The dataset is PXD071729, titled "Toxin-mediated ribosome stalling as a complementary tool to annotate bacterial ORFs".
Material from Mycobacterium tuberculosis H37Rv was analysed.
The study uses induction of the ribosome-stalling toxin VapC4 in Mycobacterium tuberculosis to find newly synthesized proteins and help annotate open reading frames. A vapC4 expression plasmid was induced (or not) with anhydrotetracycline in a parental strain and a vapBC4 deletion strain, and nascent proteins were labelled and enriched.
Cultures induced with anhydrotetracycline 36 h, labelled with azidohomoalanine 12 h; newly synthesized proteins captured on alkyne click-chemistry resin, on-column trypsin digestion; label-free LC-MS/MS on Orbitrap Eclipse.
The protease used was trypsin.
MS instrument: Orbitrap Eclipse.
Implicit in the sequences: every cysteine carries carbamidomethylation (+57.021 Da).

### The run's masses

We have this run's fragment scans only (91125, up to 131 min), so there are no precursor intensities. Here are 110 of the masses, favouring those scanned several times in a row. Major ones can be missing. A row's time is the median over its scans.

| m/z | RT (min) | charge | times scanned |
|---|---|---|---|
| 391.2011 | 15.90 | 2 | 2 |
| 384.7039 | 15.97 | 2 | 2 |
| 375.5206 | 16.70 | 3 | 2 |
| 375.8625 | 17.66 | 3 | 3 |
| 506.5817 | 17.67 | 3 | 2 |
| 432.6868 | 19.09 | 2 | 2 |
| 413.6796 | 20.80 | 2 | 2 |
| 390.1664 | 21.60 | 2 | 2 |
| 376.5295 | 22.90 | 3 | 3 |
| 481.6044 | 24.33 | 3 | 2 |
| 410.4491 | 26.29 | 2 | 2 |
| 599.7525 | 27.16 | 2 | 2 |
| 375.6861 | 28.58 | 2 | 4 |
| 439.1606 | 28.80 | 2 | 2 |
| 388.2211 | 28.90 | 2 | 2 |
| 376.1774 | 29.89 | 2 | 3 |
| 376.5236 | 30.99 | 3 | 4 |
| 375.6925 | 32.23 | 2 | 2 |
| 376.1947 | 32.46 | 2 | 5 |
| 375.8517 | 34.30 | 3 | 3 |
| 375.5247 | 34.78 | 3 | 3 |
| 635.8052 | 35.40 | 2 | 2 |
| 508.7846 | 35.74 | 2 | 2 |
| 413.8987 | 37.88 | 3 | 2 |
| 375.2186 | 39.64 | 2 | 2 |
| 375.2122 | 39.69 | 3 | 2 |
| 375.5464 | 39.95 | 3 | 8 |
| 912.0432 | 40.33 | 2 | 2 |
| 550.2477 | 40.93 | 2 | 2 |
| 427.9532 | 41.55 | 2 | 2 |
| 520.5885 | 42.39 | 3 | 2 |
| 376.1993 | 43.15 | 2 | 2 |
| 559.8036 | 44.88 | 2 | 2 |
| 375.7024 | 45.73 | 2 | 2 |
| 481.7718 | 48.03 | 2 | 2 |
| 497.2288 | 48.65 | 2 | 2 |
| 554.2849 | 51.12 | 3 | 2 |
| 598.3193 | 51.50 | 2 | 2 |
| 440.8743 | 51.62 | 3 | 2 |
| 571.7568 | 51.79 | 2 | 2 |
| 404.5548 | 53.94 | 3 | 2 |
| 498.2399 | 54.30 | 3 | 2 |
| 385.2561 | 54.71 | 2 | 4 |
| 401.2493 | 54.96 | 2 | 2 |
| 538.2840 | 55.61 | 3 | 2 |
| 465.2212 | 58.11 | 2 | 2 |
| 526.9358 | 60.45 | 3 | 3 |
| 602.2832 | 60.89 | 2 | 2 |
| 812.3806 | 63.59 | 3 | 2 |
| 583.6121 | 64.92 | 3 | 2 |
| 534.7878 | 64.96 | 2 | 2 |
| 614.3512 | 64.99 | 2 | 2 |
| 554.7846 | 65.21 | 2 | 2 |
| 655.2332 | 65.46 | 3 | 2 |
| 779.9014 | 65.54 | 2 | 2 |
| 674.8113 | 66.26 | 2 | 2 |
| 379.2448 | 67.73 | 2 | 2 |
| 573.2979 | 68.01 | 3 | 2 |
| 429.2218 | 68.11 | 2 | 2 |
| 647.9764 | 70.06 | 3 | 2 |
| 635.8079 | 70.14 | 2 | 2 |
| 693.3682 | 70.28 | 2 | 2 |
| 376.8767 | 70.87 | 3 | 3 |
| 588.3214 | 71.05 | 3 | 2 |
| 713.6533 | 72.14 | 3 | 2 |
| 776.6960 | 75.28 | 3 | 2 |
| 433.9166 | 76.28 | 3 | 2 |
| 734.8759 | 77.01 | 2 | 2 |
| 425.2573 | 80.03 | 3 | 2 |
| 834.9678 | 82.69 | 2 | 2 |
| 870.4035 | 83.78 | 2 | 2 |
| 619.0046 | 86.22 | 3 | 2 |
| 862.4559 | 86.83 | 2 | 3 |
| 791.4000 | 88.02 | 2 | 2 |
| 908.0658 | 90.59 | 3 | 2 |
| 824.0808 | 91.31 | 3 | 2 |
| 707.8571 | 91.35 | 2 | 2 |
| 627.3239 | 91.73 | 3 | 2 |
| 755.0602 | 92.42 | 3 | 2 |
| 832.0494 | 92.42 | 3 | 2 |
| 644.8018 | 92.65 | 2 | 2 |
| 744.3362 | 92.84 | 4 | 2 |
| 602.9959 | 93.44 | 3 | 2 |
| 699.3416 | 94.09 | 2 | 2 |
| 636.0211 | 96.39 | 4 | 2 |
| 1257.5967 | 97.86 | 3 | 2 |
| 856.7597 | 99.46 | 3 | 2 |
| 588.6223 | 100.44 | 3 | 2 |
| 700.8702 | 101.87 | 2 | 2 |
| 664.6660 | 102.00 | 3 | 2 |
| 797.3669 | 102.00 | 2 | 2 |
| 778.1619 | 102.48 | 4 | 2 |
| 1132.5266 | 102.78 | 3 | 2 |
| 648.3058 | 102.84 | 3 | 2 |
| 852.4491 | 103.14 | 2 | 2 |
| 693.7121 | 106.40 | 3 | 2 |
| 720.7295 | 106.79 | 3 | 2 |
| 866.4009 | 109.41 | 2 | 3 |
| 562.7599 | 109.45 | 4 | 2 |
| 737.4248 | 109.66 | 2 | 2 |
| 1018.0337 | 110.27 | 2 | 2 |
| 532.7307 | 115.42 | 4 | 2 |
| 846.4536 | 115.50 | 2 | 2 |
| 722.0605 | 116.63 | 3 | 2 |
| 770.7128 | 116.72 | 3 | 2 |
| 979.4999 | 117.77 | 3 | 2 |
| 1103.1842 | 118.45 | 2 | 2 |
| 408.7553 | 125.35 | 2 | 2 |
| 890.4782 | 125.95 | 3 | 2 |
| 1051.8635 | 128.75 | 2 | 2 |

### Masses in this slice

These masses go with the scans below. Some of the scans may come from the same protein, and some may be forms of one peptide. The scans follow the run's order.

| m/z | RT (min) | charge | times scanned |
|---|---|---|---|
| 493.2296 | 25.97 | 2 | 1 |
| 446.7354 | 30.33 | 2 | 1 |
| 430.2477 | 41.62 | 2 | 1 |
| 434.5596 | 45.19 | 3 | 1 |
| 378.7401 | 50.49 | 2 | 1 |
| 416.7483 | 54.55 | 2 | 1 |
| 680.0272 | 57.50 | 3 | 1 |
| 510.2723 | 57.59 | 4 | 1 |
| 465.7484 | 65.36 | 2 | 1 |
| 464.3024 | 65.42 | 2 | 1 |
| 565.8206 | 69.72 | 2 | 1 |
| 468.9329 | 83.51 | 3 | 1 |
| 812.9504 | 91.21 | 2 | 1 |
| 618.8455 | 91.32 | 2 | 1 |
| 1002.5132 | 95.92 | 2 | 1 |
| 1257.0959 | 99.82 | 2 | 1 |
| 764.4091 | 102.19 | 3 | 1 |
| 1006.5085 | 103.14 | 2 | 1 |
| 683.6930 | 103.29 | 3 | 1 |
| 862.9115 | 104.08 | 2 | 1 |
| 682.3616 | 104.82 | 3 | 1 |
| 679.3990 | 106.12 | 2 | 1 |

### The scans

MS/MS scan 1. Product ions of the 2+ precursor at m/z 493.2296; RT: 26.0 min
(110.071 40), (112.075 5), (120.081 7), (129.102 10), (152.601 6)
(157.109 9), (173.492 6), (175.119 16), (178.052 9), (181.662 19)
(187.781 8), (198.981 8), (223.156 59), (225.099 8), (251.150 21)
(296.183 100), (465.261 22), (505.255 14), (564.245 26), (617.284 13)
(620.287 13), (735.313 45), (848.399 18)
Ranked matches:
- HIDDVACR, confident, 99%
From: Probable antibiotic-resistance protein (Rv2303c, Q50662)
Fragment annotation: 110.071 [imm. H], 157.109 [y1-H2O], 175.119 [y1], 223.156 [a2], 251.150 [b2], 505.255 [y4], 620.287 [y5], 735.313 [y6], 848.399 [y7]

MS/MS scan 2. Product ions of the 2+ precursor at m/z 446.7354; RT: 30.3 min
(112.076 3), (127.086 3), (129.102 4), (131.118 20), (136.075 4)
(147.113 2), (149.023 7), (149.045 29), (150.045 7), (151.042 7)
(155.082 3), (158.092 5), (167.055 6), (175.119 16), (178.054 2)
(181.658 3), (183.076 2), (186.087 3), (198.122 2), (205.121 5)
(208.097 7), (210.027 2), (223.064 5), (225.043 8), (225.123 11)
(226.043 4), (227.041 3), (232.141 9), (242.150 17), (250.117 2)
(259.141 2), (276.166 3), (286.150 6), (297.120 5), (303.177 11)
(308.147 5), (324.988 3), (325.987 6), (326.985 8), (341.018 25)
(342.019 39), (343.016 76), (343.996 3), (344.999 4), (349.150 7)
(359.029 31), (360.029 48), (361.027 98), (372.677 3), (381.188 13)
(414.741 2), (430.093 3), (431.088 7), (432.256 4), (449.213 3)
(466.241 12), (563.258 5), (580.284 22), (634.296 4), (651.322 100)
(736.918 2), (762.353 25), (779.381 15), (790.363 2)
Ranked matches:
- LQANYAGR, fairly confident, 90%
Fragment annotation: 136.075 [imm. Y], 158.092 [y1-NH3], 175.119 [y1], 225.123 [b2-NH3], 232.141 [y2], 242.150 [b2], 286.150 [y3-NH3], 303.177 [y3], 349.150 [internal ANY], 449.213 [y4-NH3], 466.241 [y4], 563.258 [y5-NH3], 580.284 [y5], 634.296 [y6-NH3], 651.322 [y6], 762.353 [y7-NH3], 779.381 [y7]

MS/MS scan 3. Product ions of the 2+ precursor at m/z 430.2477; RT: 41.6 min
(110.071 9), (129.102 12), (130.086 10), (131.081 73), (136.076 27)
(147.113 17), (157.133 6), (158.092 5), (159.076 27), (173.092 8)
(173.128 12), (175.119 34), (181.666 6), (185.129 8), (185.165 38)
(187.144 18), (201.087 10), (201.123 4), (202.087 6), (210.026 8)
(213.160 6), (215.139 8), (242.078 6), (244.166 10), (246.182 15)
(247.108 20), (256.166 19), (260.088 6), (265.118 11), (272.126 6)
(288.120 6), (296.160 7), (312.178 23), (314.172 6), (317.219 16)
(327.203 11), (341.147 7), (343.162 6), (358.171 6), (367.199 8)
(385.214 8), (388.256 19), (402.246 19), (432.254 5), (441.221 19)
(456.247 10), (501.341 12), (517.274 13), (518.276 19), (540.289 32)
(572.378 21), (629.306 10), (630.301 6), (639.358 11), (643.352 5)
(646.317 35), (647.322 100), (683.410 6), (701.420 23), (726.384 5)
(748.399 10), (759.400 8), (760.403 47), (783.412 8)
Ranked matches:
- SAEALAAVK, confident, 99%
From: Probable adenylyltransferase/sulfurtransferase MoeZ (moeZ, P9WMN7)
Fragment annotation: 129.102 [y1-H2O], 130.086 [y1-NH3], 131.081 [a2], 147.113 [y1], 159.076 [b2], 246.182 [y2], 256.166 [internal ALA], 272.126 [internal AEA], 288.120 [b3], 296.160 [internal EAL-H2O], 314.172 [internal EAL], 317.219 [y3], 327.203 [internal ALAA], 341.147 [b4-H2O], 388.256 [y4], 501.341 [y5], 572.378 [y6], 683.410 [y7-H2O], 701.420 [y7]
Probable second peptide in the scan: VLEDNLR (2+, m/z 429.74): 175.119 [y1], 213.160 [b2], 402.246 [y3], 517.274 [y4], 646.317 [y5], 759.400 [y6]

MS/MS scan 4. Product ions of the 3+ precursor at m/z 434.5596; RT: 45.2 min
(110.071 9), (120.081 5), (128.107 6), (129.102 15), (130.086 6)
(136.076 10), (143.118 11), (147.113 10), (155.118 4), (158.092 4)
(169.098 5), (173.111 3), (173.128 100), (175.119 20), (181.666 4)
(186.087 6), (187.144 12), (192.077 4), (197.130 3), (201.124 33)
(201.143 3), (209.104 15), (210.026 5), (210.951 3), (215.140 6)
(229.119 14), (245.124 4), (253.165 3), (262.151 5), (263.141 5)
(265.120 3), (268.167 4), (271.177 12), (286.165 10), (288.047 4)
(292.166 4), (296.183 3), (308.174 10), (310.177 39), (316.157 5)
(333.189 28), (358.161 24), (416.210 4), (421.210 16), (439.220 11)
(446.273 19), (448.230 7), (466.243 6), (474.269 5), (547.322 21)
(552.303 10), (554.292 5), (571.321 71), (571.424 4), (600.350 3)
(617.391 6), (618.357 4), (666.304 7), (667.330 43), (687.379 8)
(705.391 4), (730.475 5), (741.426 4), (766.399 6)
Ranked matches:
- AHVGTMSATLASR, confident, 99%
From: ATP synthase subunit b (atpF, P9WPV5)
Fragment annotation: 110.071 [imm. H], 158.092 [y1-NH3], 175.119 [y1], 209.104 [b2], 245.124 [y2-NH3], 262.151 [y2], 308.174 [b3], 333.189 [y3], 446.273 [y4], 448.230 [b5-H2O], 466.243 [b5], 547.322 [y5], 600.350 [y6-H2O], 618.357 [y6], 666.304 [b7-H2O], 687.379 [y7-H2O], 705.391 [y7]
Probable second peptide in the scan: TVDIEYK (2+, m/z 434.23): 147.113 [y1], 201.124 [b2], 310.177 [y2], 439.220 [y3], 552.303 [y4], 667.330 [y5], 766.399 [y6]

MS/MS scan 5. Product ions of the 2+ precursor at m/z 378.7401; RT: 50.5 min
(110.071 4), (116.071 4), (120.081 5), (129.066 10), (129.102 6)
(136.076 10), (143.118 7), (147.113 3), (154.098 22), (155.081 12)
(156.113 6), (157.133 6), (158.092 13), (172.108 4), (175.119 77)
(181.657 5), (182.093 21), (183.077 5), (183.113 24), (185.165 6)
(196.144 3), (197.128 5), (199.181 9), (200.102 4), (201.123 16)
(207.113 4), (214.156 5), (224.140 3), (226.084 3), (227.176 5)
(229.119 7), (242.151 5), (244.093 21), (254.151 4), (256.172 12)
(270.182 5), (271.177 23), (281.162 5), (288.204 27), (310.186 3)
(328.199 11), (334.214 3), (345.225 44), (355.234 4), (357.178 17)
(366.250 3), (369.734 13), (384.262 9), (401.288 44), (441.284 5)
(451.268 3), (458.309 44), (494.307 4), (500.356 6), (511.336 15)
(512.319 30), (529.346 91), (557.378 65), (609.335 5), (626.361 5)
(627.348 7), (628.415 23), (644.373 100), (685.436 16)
Ranked matches:
- QAVIGLR, fairly confident, 90%
Fragment annotation: 158.092 [y1-NH3], 172.108 [a2], 175.119 [y1], 182.093 [b2-H2O], 183.077 [b2-NH3], 200.102 [b2], 270.182 [internal VIG], 271.177 [a3], 281.162 [b3-H2O], 288.204 [y2], 328.199 [y3-NH3], 345.225 [y3], 369.734 [precursor-H2O 2+], 441.284 [y4-NH3], 451.268 [b5-H2O], 458.309 [y4], 557.378 [y5], 628.415 [y6]

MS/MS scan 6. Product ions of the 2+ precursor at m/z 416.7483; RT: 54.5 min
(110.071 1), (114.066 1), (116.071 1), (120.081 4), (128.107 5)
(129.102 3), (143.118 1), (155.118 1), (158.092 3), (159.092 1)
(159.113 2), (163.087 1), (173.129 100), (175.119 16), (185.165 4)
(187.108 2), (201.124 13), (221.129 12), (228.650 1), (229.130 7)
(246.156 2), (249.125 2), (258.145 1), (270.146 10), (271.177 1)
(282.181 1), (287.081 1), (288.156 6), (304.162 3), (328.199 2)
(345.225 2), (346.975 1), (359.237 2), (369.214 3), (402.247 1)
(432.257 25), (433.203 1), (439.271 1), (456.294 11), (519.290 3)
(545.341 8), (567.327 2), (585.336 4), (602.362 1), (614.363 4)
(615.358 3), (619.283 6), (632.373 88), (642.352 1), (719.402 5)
Ranked matches:
- SISISVAR, fairly confident, 90%
From: Keratin, type II cytoskeletal 1 (KRT1, P04264, Homo sapiens) (or a close relative), a common contaminant
Fragment annotation: 158.092 [y1-NH3], 159.113 [internal SV-CO], 173.129 [a2], 175.119 [y1], 187.108 [internal SV], 201.124 [b2], 229.130 [y2-NH3], 246.156 [y2], 258.145 [internal SVA], 270.146 [b3-H2O], 288.156 [b3], 328.199 [y3-NH3], 345.225 [y3], 432.257 [y4], 545.341 [y5], 614.363 [y6-H2O], 632.373 [y6]

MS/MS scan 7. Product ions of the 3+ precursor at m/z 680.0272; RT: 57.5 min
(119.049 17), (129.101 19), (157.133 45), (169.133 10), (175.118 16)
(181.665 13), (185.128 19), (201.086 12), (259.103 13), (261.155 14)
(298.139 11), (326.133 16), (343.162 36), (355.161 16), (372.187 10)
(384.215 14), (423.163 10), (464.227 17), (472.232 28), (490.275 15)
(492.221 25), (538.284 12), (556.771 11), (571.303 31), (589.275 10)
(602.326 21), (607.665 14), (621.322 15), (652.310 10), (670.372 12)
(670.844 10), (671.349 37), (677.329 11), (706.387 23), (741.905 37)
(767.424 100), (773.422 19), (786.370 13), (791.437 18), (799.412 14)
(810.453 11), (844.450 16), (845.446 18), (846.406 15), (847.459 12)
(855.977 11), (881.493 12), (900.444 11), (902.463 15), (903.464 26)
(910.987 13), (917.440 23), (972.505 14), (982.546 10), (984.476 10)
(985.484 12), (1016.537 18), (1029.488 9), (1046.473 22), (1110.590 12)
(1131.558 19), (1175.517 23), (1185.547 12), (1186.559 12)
Ranked matches:
- AEQQVASTLQTAHEQLKR, fairly confident, 90%
From: ATP synthase subunit b (atpF, P9WPV5)
Fragment annotation: 175.118 [y1], 201.086 [b2], 706.387 [y12 2+], 741.905 [y13 2+], 791.437 [y14 2+], 810.453 [y6], 881.493 [y7], 910.987 [y16-NH3 2+], 982.546 [y8], 1110.590 [y9]

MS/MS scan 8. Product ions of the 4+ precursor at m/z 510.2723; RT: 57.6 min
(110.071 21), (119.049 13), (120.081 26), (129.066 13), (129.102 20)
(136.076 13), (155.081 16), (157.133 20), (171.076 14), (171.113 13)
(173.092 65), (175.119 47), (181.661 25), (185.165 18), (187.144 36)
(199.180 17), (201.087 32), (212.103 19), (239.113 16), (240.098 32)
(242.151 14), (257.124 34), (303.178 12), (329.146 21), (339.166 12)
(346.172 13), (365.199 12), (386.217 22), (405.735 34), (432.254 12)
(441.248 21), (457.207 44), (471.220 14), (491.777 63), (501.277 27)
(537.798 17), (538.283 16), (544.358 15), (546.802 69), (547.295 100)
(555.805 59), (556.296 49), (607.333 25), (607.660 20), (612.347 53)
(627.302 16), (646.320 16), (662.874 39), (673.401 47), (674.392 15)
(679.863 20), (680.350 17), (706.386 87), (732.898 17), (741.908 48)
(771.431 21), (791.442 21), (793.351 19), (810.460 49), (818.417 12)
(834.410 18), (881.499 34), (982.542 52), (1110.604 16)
The same neutral mass as scan 7, in a different charge state and at about the same time. Recurring here: scan 7's y1, y6, y7, y8, y9, y12 2+, y13 2+ and y14 2+.
Ranked matches:
- AEQQVASTLQTAHEQLKR, confident, 99%
From: ATP synthase subunit b (atpF, P9WPV5)
Fragment annotation: 110.071 [imm. H], 171.113 [internal VA], 173.092 [a2], 175.119 [y1], 201.087 [b2], 242.151 [internal LQ], 257.124 [internal QQ], 329.146 [b3], 405.735 [y6 2+], 441.248 [y7 2+], 457.207 [b4], 491.777 [y8 2+], 544.358 [y4], 546.802 [y9-H2O 2+], 547.295 [y9-NH3 2+], 555.805 [y9 2+], 612.347 [y10 2+], 662.874 [y11 2+], 673.401 [y5], 706.386 [y12 2+], 732.898 [y13-H2O 2+], 741.908 [y13 2+], 791.442 [y14 2+], 810.460 [y6], 881.499 [y7], 982.542 [y8], 1110.604 [y9]

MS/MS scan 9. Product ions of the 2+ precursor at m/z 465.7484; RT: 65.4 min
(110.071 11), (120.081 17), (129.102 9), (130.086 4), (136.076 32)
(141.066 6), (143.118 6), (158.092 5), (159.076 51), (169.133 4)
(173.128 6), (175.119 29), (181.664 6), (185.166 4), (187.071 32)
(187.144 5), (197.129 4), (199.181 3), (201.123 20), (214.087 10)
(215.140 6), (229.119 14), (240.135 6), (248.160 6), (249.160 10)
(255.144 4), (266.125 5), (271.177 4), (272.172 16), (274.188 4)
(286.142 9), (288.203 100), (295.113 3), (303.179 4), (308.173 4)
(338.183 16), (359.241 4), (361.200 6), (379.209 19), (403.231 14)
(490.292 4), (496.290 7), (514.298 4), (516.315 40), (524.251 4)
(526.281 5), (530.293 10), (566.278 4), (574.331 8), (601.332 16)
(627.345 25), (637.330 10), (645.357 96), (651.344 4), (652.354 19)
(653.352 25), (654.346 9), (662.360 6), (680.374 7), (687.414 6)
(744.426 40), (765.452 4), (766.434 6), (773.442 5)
Ranked matches:
- DAVELDLR, confident, 99%
From: ATP synthase subunit b (atpF, P9WPV5)
Fragment annotation: 158.092 [y1-NH3], 159.076 [a2], 175.119 [y1], 187.071 [b2], 201.123 [internal VE-CO], 229.119 [internal VE], 271.177 [y2-NH3], 286.142 [b3], 288.203 [y2], 403.231 [y3], 516.315 [y4], 627.345 [y5-H2O], 645.357 [y5], 744.426 [y6]

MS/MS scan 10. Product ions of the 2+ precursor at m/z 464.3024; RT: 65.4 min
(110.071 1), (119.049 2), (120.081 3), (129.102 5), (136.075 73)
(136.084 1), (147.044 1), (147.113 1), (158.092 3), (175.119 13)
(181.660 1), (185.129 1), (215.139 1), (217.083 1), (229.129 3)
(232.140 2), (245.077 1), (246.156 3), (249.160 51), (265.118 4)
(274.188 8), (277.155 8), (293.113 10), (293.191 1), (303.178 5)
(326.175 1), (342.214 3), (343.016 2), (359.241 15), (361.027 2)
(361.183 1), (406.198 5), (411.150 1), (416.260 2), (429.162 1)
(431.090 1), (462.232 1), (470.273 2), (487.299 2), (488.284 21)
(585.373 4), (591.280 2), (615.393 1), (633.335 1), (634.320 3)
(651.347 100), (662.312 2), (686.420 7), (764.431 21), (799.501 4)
Ranked matches:
- KLALIDVR, fairly confident, 90%
From: Probable adenylyltransferase/sulfurtransferase MoeZ (moeZ, P9WMN7)
Fragment annotation: 158.092 [y1-NH3], 175.119 [y1], 274.188 [y2], 686.420 [y6], 799.501 [y7]
Probable second peptide in the scan: YLYEIAR (2+, m/z 464.25): 246.156 [y2], 277.155 [b2], 359.241 [y3], 488.284 [y4], 651.347 [y5], 764.431 [y6]

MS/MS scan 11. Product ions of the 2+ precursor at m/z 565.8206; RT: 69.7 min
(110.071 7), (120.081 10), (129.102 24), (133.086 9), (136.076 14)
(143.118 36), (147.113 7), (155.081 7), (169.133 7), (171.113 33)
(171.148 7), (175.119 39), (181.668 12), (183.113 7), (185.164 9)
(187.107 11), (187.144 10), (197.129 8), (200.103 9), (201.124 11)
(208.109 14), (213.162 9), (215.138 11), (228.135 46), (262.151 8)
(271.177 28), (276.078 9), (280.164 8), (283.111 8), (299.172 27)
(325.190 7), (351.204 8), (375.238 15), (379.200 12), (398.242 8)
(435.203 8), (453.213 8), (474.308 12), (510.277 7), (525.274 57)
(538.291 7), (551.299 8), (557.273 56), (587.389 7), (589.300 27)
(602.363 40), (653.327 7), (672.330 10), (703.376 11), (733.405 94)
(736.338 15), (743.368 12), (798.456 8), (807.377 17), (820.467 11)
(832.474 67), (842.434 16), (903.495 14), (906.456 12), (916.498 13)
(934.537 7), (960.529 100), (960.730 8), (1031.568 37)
Ranked matches:
- VAGAVMQVISR, confident, 99%
From: PGL/p-HBAD biosynthesis rhamnosyltransferase (Rv2962c, P9WN09)
Fragment annotation: 143.118 [a2], 171.113 [b2], 175.119 [y1], 183.113 [internal IS-H2O], 185.164 [internal VI-CO], 200.103 [internal AGA], 201.124 [internal IS], 213.162 [internal VI], 228.135 [b3], 262.151 [y2], 271.177 [a4], 299.172 [b4], 375.238 [y3], 398.242 [b5], 474.308 [y4], 602.363 [y5], 733.405 [y6], 832.474 [y7], 960.529 [y9], 1031.568 [y10]

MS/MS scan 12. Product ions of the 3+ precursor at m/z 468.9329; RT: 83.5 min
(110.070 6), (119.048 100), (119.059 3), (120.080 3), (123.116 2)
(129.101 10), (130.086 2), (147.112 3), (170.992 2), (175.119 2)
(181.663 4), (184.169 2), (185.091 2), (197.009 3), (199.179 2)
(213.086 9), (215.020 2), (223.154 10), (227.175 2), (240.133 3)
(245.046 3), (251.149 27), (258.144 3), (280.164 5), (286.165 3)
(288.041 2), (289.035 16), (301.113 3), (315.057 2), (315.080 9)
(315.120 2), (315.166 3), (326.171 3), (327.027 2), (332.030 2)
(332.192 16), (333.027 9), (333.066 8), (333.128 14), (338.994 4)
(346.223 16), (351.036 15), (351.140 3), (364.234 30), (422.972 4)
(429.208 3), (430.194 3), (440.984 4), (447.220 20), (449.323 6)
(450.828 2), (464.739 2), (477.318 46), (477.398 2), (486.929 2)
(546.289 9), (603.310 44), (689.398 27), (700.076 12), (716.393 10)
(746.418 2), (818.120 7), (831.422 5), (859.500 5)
Ranked matches:
- HLIIPDLGVDGQK, confident, 99%
From: Probable adenylyltransferase/sulfurtransferase MoeZ (moeZ, P9WMN7)
Fragment annotation: 110.070 [imm. H], 129.101 [y1-H2O], 130.086 [y1-NH3], 147.112 [y1], 185.091 [internal PD-CO], 199.179 [internal LI-CO], 213.086 [internal PD], 223.154 [a2], 227.175 [internal LI], 251.149 [b2], 258.144 [y2-NH3], 301.113 [internal DGQ], 315.166 [y3-NH3], 326.171 [internal IPD], 332.192 [y3], 346.223 [b3-H2O], 364.234 [b3], 429.208 [y4-H2O], 430.194 [y4-NH3], 447.220 [y4], 449.323 [a4], 464.739 [y9 2+], 477.318 [b4], 546.289 [y5], 603.310 [y6], 689.398 [b6], 716.393 [y7], 831.422 [y8], 859.500 [b8]

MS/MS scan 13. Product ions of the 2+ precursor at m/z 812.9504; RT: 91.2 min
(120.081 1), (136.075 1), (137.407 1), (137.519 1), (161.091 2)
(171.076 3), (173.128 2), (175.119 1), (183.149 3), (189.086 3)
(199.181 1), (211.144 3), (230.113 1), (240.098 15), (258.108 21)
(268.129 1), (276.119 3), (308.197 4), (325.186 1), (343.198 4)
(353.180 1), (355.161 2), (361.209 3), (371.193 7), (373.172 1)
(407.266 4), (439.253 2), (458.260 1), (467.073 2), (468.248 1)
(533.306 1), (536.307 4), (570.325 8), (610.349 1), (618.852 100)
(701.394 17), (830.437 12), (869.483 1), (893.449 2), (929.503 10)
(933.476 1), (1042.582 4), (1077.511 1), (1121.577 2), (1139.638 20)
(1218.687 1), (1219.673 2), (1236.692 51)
Ranked matches:
- STSLPPLVEPASALSR, confident, 99%
From: Probable adenylyltransferase/sulfurtransferase MoeZ (moeZ, P9WMN7)
Fragment annotation: 161.091 [a2], 171.076 [b2-H2O], 175.119 [y1], 183.149 [internal LP-CO], 189.086 [b2], 211.144 [internal LP], 230.113 [internal ASA], 258.108 [b3-H2O], 276.119 [b3], 308.197 [internal LPP], 343.198 [internal ASAL], 371.193 [b4-H2O], 407.266 [internal PPLV], 439.253 [internal PLVE], 468.248 [b5-H2O], 533.306 [y5], 536.307 [internal PPLVE], 570.325 [y11 2+], 618.852 [y12 2+], 701.394 [y7], 830.437 [y8], 929.503 [y9], 1042.582 [y10], 1139.638 [y11], 1218.687 [y12-H2O], 1219.673 [y12-NH3], 1236.692 [y12]

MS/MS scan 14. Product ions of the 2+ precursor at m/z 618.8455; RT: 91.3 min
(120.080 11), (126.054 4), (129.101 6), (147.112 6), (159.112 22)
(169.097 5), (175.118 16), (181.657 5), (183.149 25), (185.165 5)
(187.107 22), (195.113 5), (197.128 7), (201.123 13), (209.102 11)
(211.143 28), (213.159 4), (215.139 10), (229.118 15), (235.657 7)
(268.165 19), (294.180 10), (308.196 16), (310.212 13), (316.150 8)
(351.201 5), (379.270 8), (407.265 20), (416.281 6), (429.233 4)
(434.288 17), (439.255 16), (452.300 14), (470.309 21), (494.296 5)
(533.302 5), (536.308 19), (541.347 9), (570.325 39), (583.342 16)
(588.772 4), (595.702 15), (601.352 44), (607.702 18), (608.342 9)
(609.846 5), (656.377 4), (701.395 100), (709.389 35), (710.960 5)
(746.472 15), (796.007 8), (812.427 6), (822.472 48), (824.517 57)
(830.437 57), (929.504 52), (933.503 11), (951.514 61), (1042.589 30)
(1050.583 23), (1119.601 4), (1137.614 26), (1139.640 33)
Compared with scan 13, the neutral mass is about 388.21 Da lighter. Recurring here: that scan's y1, y5, y7, y8, y9, y10, y11 and y11 2+.
Ranked matches:
- PPLVEPASALSR, fairly confident, 90%
From: Probable adenylyltransferase/sulfurtransferase MoeZ (moeZ, P9WMN7)
Fragment annotation: 175.118 [y1], 195.113 [b2], 308.196 [b3], 310.212 [internal PLV], 351.201 [y7 2+], 379.270 [a4], 407.265 [b4], 439.255 [internal PLVE], 533.302 [y5], 536.308 [b5], 570.325 [y11 2+], 609.846 [precursor-H2O 2+], 701.395 [y7], 812.427 [y8-H2O], 830.437 [y8], 929.504 [y9], 1042.589 [y10], 1139.640 [y11]

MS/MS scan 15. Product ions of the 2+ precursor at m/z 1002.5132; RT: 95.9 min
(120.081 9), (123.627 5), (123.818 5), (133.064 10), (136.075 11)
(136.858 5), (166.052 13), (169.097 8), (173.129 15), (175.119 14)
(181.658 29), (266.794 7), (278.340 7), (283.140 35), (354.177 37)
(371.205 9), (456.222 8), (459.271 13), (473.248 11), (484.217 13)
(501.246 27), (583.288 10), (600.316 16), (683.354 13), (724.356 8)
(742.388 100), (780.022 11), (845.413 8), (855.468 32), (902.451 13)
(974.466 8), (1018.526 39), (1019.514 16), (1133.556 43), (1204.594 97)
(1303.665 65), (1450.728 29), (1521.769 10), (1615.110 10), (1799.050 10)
Ranked matches:
- TVPANAFVADYLPGEAAAAR, confident, 99%
From: PGL/p-HBAD biosynthesis rhamnosyltransferase (Rv2962c, P9WN09)
Fragment annotation: 120.081 [imm. F], 136.075 [imm. Y], 169.097 [internal PA], 173.129 [a2], 175.119 [y1], 283.140 [internal PAN], 354.177 [internal PANA], 371.205 [y4-NH3], 459.271 [y5], 501.246 [internal PANAF], 600.316 [internal PANAFV], 683.354 [b7-H2O], 742.388 [y8], 845.413 [y17-NH3 2+], 855.468 [y9], 902.451 [y18 2+], 1018.526 [y10], 1133.556 [y11], 1204.594 [y12], 1303.665 [y13], 1450.728 [y14], 1521.769 [y15]

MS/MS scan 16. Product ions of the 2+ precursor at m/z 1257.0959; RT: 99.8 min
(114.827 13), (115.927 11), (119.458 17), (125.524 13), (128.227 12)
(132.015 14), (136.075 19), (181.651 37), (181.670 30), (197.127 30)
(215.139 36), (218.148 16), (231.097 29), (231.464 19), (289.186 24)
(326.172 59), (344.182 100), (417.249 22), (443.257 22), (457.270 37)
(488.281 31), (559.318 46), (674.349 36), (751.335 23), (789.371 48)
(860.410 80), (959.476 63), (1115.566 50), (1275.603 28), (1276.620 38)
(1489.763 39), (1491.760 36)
Ranked matches:
- ITELVDYEQFCGVVADDAAQAAK, confident, 99%
From: Probable adenylyltransferase/sulfurtransferase MoeZ (moeZ, P9WMN7)
Fragment annotation: 136.075 [imm. Y], 197.127 [b2-H2O], 215.139 [b2], 218.148 [y2], 231.097 [internal TE], 289.186 [y3], 326.172 [b3-H2O], 344.182 [b3], 417.249 [y4], 457.270 [b4], 488.281 [y5], 559.318 [y6], 674.349 [y7], 789.371 [y8], 860.410 [y9], 959.476 [y10], 1115.566 [y12], 1275.603 [y13]

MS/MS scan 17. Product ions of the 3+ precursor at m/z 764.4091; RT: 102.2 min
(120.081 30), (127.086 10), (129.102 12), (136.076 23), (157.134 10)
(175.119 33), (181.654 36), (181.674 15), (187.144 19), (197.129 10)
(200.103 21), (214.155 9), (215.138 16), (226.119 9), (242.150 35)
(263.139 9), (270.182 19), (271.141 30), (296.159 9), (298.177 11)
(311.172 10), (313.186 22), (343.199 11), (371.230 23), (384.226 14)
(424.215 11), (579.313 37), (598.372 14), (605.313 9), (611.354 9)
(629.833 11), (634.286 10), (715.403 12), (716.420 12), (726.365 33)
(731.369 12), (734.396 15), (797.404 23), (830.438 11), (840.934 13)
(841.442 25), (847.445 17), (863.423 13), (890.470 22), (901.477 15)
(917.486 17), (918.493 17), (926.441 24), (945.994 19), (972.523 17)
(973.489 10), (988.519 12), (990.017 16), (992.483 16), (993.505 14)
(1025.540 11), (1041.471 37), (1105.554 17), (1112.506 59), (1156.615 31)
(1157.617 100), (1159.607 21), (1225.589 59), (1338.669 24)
Ranked matches:
- GAIAAQVGTALLLADEAGTNAAHR, confident, 99%
From: Probable nitronate monooxygenase (Rv2781c, I6X5C5)
Fragment annotation: 175.119 [y1], 214.155 [a3], 242.150 [b3], 271.141 [internal AAQ], 313.186 [b4], 343.199 [internal GTAL], 384.226 [b5], 611.354 [b7], 726.365 [y7], 797.404 [y8], 840.934 [y17 2+], 841.442 [y17 2+ isotope], 890.470 [y18 2+], 926.441 [y9], 945.994 [y19-NH3 2+], 990.017 [y20 2+], 1025.540 [y21 2+], 1041.471 [y10], 1112.506 [y11], 1225.589 [y12], 1338.669 [y13]
Probable second peptide in the scan: GVLTPAAAMGDALLAR (2+, m/z 763.92): 270.182 [b3], 371.230 [b4], 917.486 [y9], 988.519 [y10], 1156.615 [y12]

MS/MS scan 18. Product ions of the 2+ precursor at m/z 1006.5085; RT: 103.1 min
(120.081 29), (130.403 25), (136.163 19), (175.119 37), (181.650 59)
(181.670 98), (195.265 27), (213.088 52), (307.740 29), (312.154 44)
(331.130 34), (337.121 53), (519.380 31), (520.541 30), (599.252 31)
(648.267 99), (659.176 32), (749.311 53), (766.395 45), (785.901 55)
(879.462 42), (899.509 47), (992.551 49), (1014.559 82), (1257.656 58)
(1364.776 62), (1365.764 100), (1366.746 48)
Ranked matches:
- TRPGPAADIIASLTPDVCSA, fairly confident, 90%
From: Probable nitronate monooxygenase (Rv2781c, I6X5C5)
Fragment annotation: 312.154 [internal PDV], 337.121 [y3], 648.267 [y6], 749.311 [y7], 766.395 [b8], 879.462 [b9], 992.551 [b10], 1364.776 [b14]

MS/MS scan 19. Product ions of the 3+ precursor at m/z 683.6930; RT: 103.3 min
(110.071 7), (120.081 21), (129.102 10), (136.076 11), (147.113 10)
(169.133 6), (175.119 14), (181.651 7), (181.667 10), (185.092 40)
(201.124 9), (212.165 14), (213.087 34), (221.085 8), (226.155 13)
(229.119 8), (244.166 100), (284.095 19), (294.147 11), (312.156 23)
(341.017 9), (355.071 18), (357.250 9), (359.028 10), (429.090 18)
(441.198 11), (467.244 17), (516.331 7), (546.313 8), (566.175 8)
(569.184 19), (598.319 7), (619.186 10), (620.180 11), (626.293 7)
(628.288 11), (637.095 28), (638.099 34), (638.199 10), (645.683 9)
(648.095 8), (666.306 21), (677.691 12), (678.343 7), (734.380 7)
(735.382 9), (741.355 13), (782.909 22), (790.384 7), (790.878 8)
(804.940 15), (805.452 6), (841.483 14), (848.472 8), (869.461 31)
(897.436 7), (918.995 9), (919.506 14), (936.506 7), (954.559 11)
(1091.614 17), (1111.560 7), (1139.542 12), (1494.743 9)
Ranked matches:
- DPVEW(+3.99)DIVHIDGAQLIPK, fairly confident, 85%
From: Probable adenylyltransferase/sulfurtransferase MoeZ (moeZ, P9WMN7)
Fragment annotation: 110.071 [imm. H], 129.102 [y1-H2O], 147.113 [y1], 185.092 [a2], 201.124 [internal VE-CO], 213.087 [b2], 226.155 [y2-H2O], 229.119 [internal VE], 244.166 [y2], 294.147 [b3-H2O], 312.156 [b3], 357.250 [y3], 441.198 [b4], 546.313 [y10 2+], 677.691 [precursor-H2O 3+], 790.384 [b14 2+], 790.878 [b14 2+ isotope], 804.940 [y14 2+], 841.483 [y8], 869.461 [y15 2+], 918.995 [y16 2+], 954.559 [y9], 1091.614 [y10]

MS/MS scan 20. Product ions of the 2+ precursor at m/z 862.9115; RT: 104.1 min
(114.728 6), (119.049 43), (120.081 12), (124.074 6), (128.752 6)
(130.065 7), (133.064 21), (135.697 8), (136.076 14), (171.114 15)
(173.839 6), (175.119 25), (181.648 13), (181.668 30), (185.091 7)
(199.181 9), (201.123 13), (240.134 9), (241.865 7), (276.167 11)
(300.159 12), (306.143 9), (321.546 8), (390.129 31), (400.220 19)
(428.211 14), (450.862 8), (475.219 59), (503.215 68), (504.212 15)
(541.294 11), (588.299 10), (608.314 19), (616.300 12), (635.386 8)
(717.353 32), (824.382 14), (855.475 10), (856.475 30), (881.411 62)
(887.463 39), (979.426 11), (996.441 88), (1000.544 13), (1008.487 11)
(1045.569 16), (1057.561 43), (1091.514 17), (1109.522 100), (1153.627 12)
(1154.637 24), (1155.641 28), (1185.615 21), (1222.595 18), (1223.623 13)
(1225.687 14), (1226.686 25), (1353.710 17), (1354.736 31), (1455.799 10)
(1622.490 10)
Ranked matches:
- (-17.03)-QYDLILDGTDNFATR, confident, 99%
From: Probable adenylyltransferase/sulfurtransferase MoeZ (moeZ, P9WMN7)
Fragment annotation: 120.081 [imm. F], 136.076 [imm. Y], 175.119 [y1], 276.167 [y2], 390.129 [b3], 475.219 [a4], 503.215 [b4], 588.299 [a5], 608.314 [y5], 616.300 [b5], 717.353 [y13-NH3 2+], 824.382 [y7], 881.411 [y8], 996.441 [y9], 1091.514 [y10-H2O], 1109.522 [y10], 1222.595 [y11]

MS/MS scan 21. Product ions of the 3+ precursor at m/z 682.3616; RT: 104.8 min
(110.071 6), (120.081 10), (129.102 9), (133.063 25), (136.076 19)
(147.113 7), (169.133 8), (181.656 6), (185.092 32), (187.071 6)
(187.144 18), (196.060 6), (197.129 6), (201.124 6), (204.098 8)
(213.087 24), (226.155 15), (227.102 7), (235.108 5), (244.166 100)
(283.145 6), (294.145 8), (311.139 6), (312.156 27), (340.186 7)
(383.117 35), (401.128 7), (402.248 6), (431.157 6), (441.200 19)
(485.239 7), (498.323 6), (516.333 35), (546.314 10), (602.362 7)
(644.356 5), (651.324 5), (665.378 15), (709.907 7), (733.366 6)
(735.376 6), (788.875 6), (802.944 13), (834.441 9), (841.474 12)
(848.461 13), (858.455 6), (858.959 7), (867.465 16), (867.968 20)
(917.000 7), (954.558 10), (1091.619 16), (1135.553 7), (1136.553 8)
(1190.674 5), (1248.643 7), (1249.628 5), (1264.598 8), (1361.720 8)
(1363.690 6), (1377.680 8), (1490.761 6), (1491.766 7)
Against scan 19, this peptide measures about 3.99 Da lighter. Shared peaks include that scan's b3, b4, y1, y2, y8, y9, y10 and y10 2+. Shifted by that mass, divided by the ion's charge: that scan's y14 2+ to 802.944, y15 2+ to 867.465, y16 2+ to 917.000.
Ranked matches:
- DPVEWDIVHIDGAQLIPK, confident, 99%
From: Probable adenylyltransferase/sulfurtransferase MoeZ (moeZ, P9WMN7)
Fragment annotation: 110.071 [imm. H], 129.102 [y1-H2O], 147.113 [y1], 169.133 [internal PV-CO], 185.092 [a2], 197.129 [internal PV], 213.087 [b2], 226.155 [y2-H2O], 244.166 [y2], 294.145 [b3-H2O], 312.156 [b3], 431.157 [internal EWD], 441.200 [b4], 546.314 [y10 2+], 709.907 [y13 2+], 802.944 [y14 2+], 841.474 [y8], 858.455 [y15-H2O 2+], 858.959 [y15-NH3 2+], 867.465 [y15 2+], 867.968 [y15 2+ isotope], 917.000 [y16 2+], 954.558 [y9], 1091.619 [y10]

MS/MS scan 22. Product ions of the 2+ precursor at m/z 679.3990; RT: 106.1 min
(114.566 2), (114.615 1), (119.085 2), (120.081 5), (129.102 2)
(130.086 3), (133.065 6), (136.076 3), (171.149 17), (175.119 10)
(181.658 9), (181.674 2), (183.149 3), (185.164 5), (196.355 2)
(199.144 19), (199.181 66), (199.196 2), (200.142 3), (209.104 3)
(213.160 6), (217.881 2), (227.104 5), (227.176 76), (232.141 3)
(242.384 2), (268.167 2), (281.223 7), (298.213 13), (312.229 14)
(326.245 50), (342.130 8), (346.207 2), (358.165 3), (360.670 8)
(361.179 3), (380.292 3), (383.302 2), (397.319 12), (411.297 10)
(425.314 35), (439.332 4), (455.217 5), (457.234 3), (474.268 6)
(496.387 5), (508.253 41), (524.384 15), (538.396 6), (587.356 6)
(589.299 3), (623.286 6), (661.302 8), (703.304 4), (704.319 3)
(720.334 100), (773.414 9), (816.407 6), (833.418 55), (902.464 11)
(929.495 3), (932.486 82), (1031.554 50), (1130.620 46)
Ranked matches: none found
Several fragments fit a peptide of similar m/z: LIVVVLPDFGER (2+, m/z 678.90): 175.119 [y1], 227.176 [b2], 326.245 [b3], 425.314 [b4], 508.253 [y4], 524.384 [b5], 720.334 [y6], 833.418 [y7], 932.486 [y8], 1031.554 [y9], 1130.620 [y10]

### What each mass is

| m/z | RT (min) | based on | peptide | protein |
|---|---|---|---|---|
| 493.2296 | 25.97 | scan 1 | HIDDVACR | Probable antibiotic-resistance protein (Q50662) |
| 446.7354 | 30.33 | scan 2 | LQANYAGR | - |
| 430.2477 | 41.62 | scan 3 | SAEALAAVK | moeZ |
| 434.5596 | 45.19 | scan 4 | AHVGTMSATLASR | atpF |
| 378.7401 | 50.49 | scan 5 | QAVIGLR | - |
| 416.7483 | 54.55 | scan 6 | SISISVAR | KRT1 of Homo sapiens (or a close relative), a contaminant |
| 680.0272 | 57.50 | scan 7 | AEQQVASTLQTAHEQLKR | atpF |
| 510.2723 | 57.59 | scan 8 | AEQQVASTLQTAHEQLKR | atpF |
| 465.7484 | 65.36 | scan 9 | DAVELDLR | atpF |
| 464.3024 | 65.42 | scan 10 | KLALIDVR | moeZ |
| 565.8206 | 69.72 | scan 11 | VAGAVMQVISR | Rv2962c |
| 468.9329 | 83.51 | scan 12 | HLIIPDLGVDGQK | moeZ |
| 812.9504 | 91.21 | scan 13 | STSLPPLVEPASALSR | moeZ |
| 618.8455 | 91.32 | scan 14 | PPLVEPASALSR | moeZ |
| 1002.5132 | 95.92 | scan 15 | TVPANAFVADYLPGEAAAAR | Rv2962c |
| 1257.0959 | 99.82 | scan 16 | ITELVDYEQFCGVVADDAAQAAK | moeZ |
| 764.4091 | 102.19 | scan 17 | GAIAAQVGTALLLADEAGTNAAHR | Probable nitronate monooxygenase (I6X5C5) |
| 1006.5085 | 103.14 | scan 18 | TRPGPAADIIASLTPDVCSA | Probable nitronate monooxygenase (I6X5C5) |
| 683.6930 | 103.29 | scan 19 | DPVEW(+3.99)DIVHIDGAQLIPK | moeZ |
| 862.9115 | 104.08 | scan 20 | (-17.03)-QYDLILDGTDNFATR | moeZ |
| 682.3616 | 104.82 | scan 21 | DPVEWDIVHIDGAQLIPK | moeZ |
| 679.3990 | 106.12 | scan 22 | unknown | - |

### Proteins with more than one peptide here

- Scans 3, 10, 12, 13, 14, 16, 19, 20 and 21: 8 peptides of Probable adenylyltransferase/sulfurtransferase MoeZ (moeZ, P9WMN7). These scans cover residues 2-17, 26-38, 132-146, 263-285, 303-328 and 356-364 of its 392 residues.
- Scans 4, 7, 8 and 9: 3 peptides of ATP synthase subunit b (atpF, P9WPV5). These scans cover residues 118-135 and 138-158 of its 171 residues.
- Scans 11 and 15: 2 peptides of PGL/p-HBAD biosynthesis rhamnosyltransferase (Rv2962c, P9WN09). These scans cover residues 319-338 and 396-406 of its 449 residues.
- Scans 17 and 18: 2 peptides of Probable nitronate monooxygenase (Rv2781c, I6X5C5). These scans cover residues 227-250 and 325-344 of its 344 residues.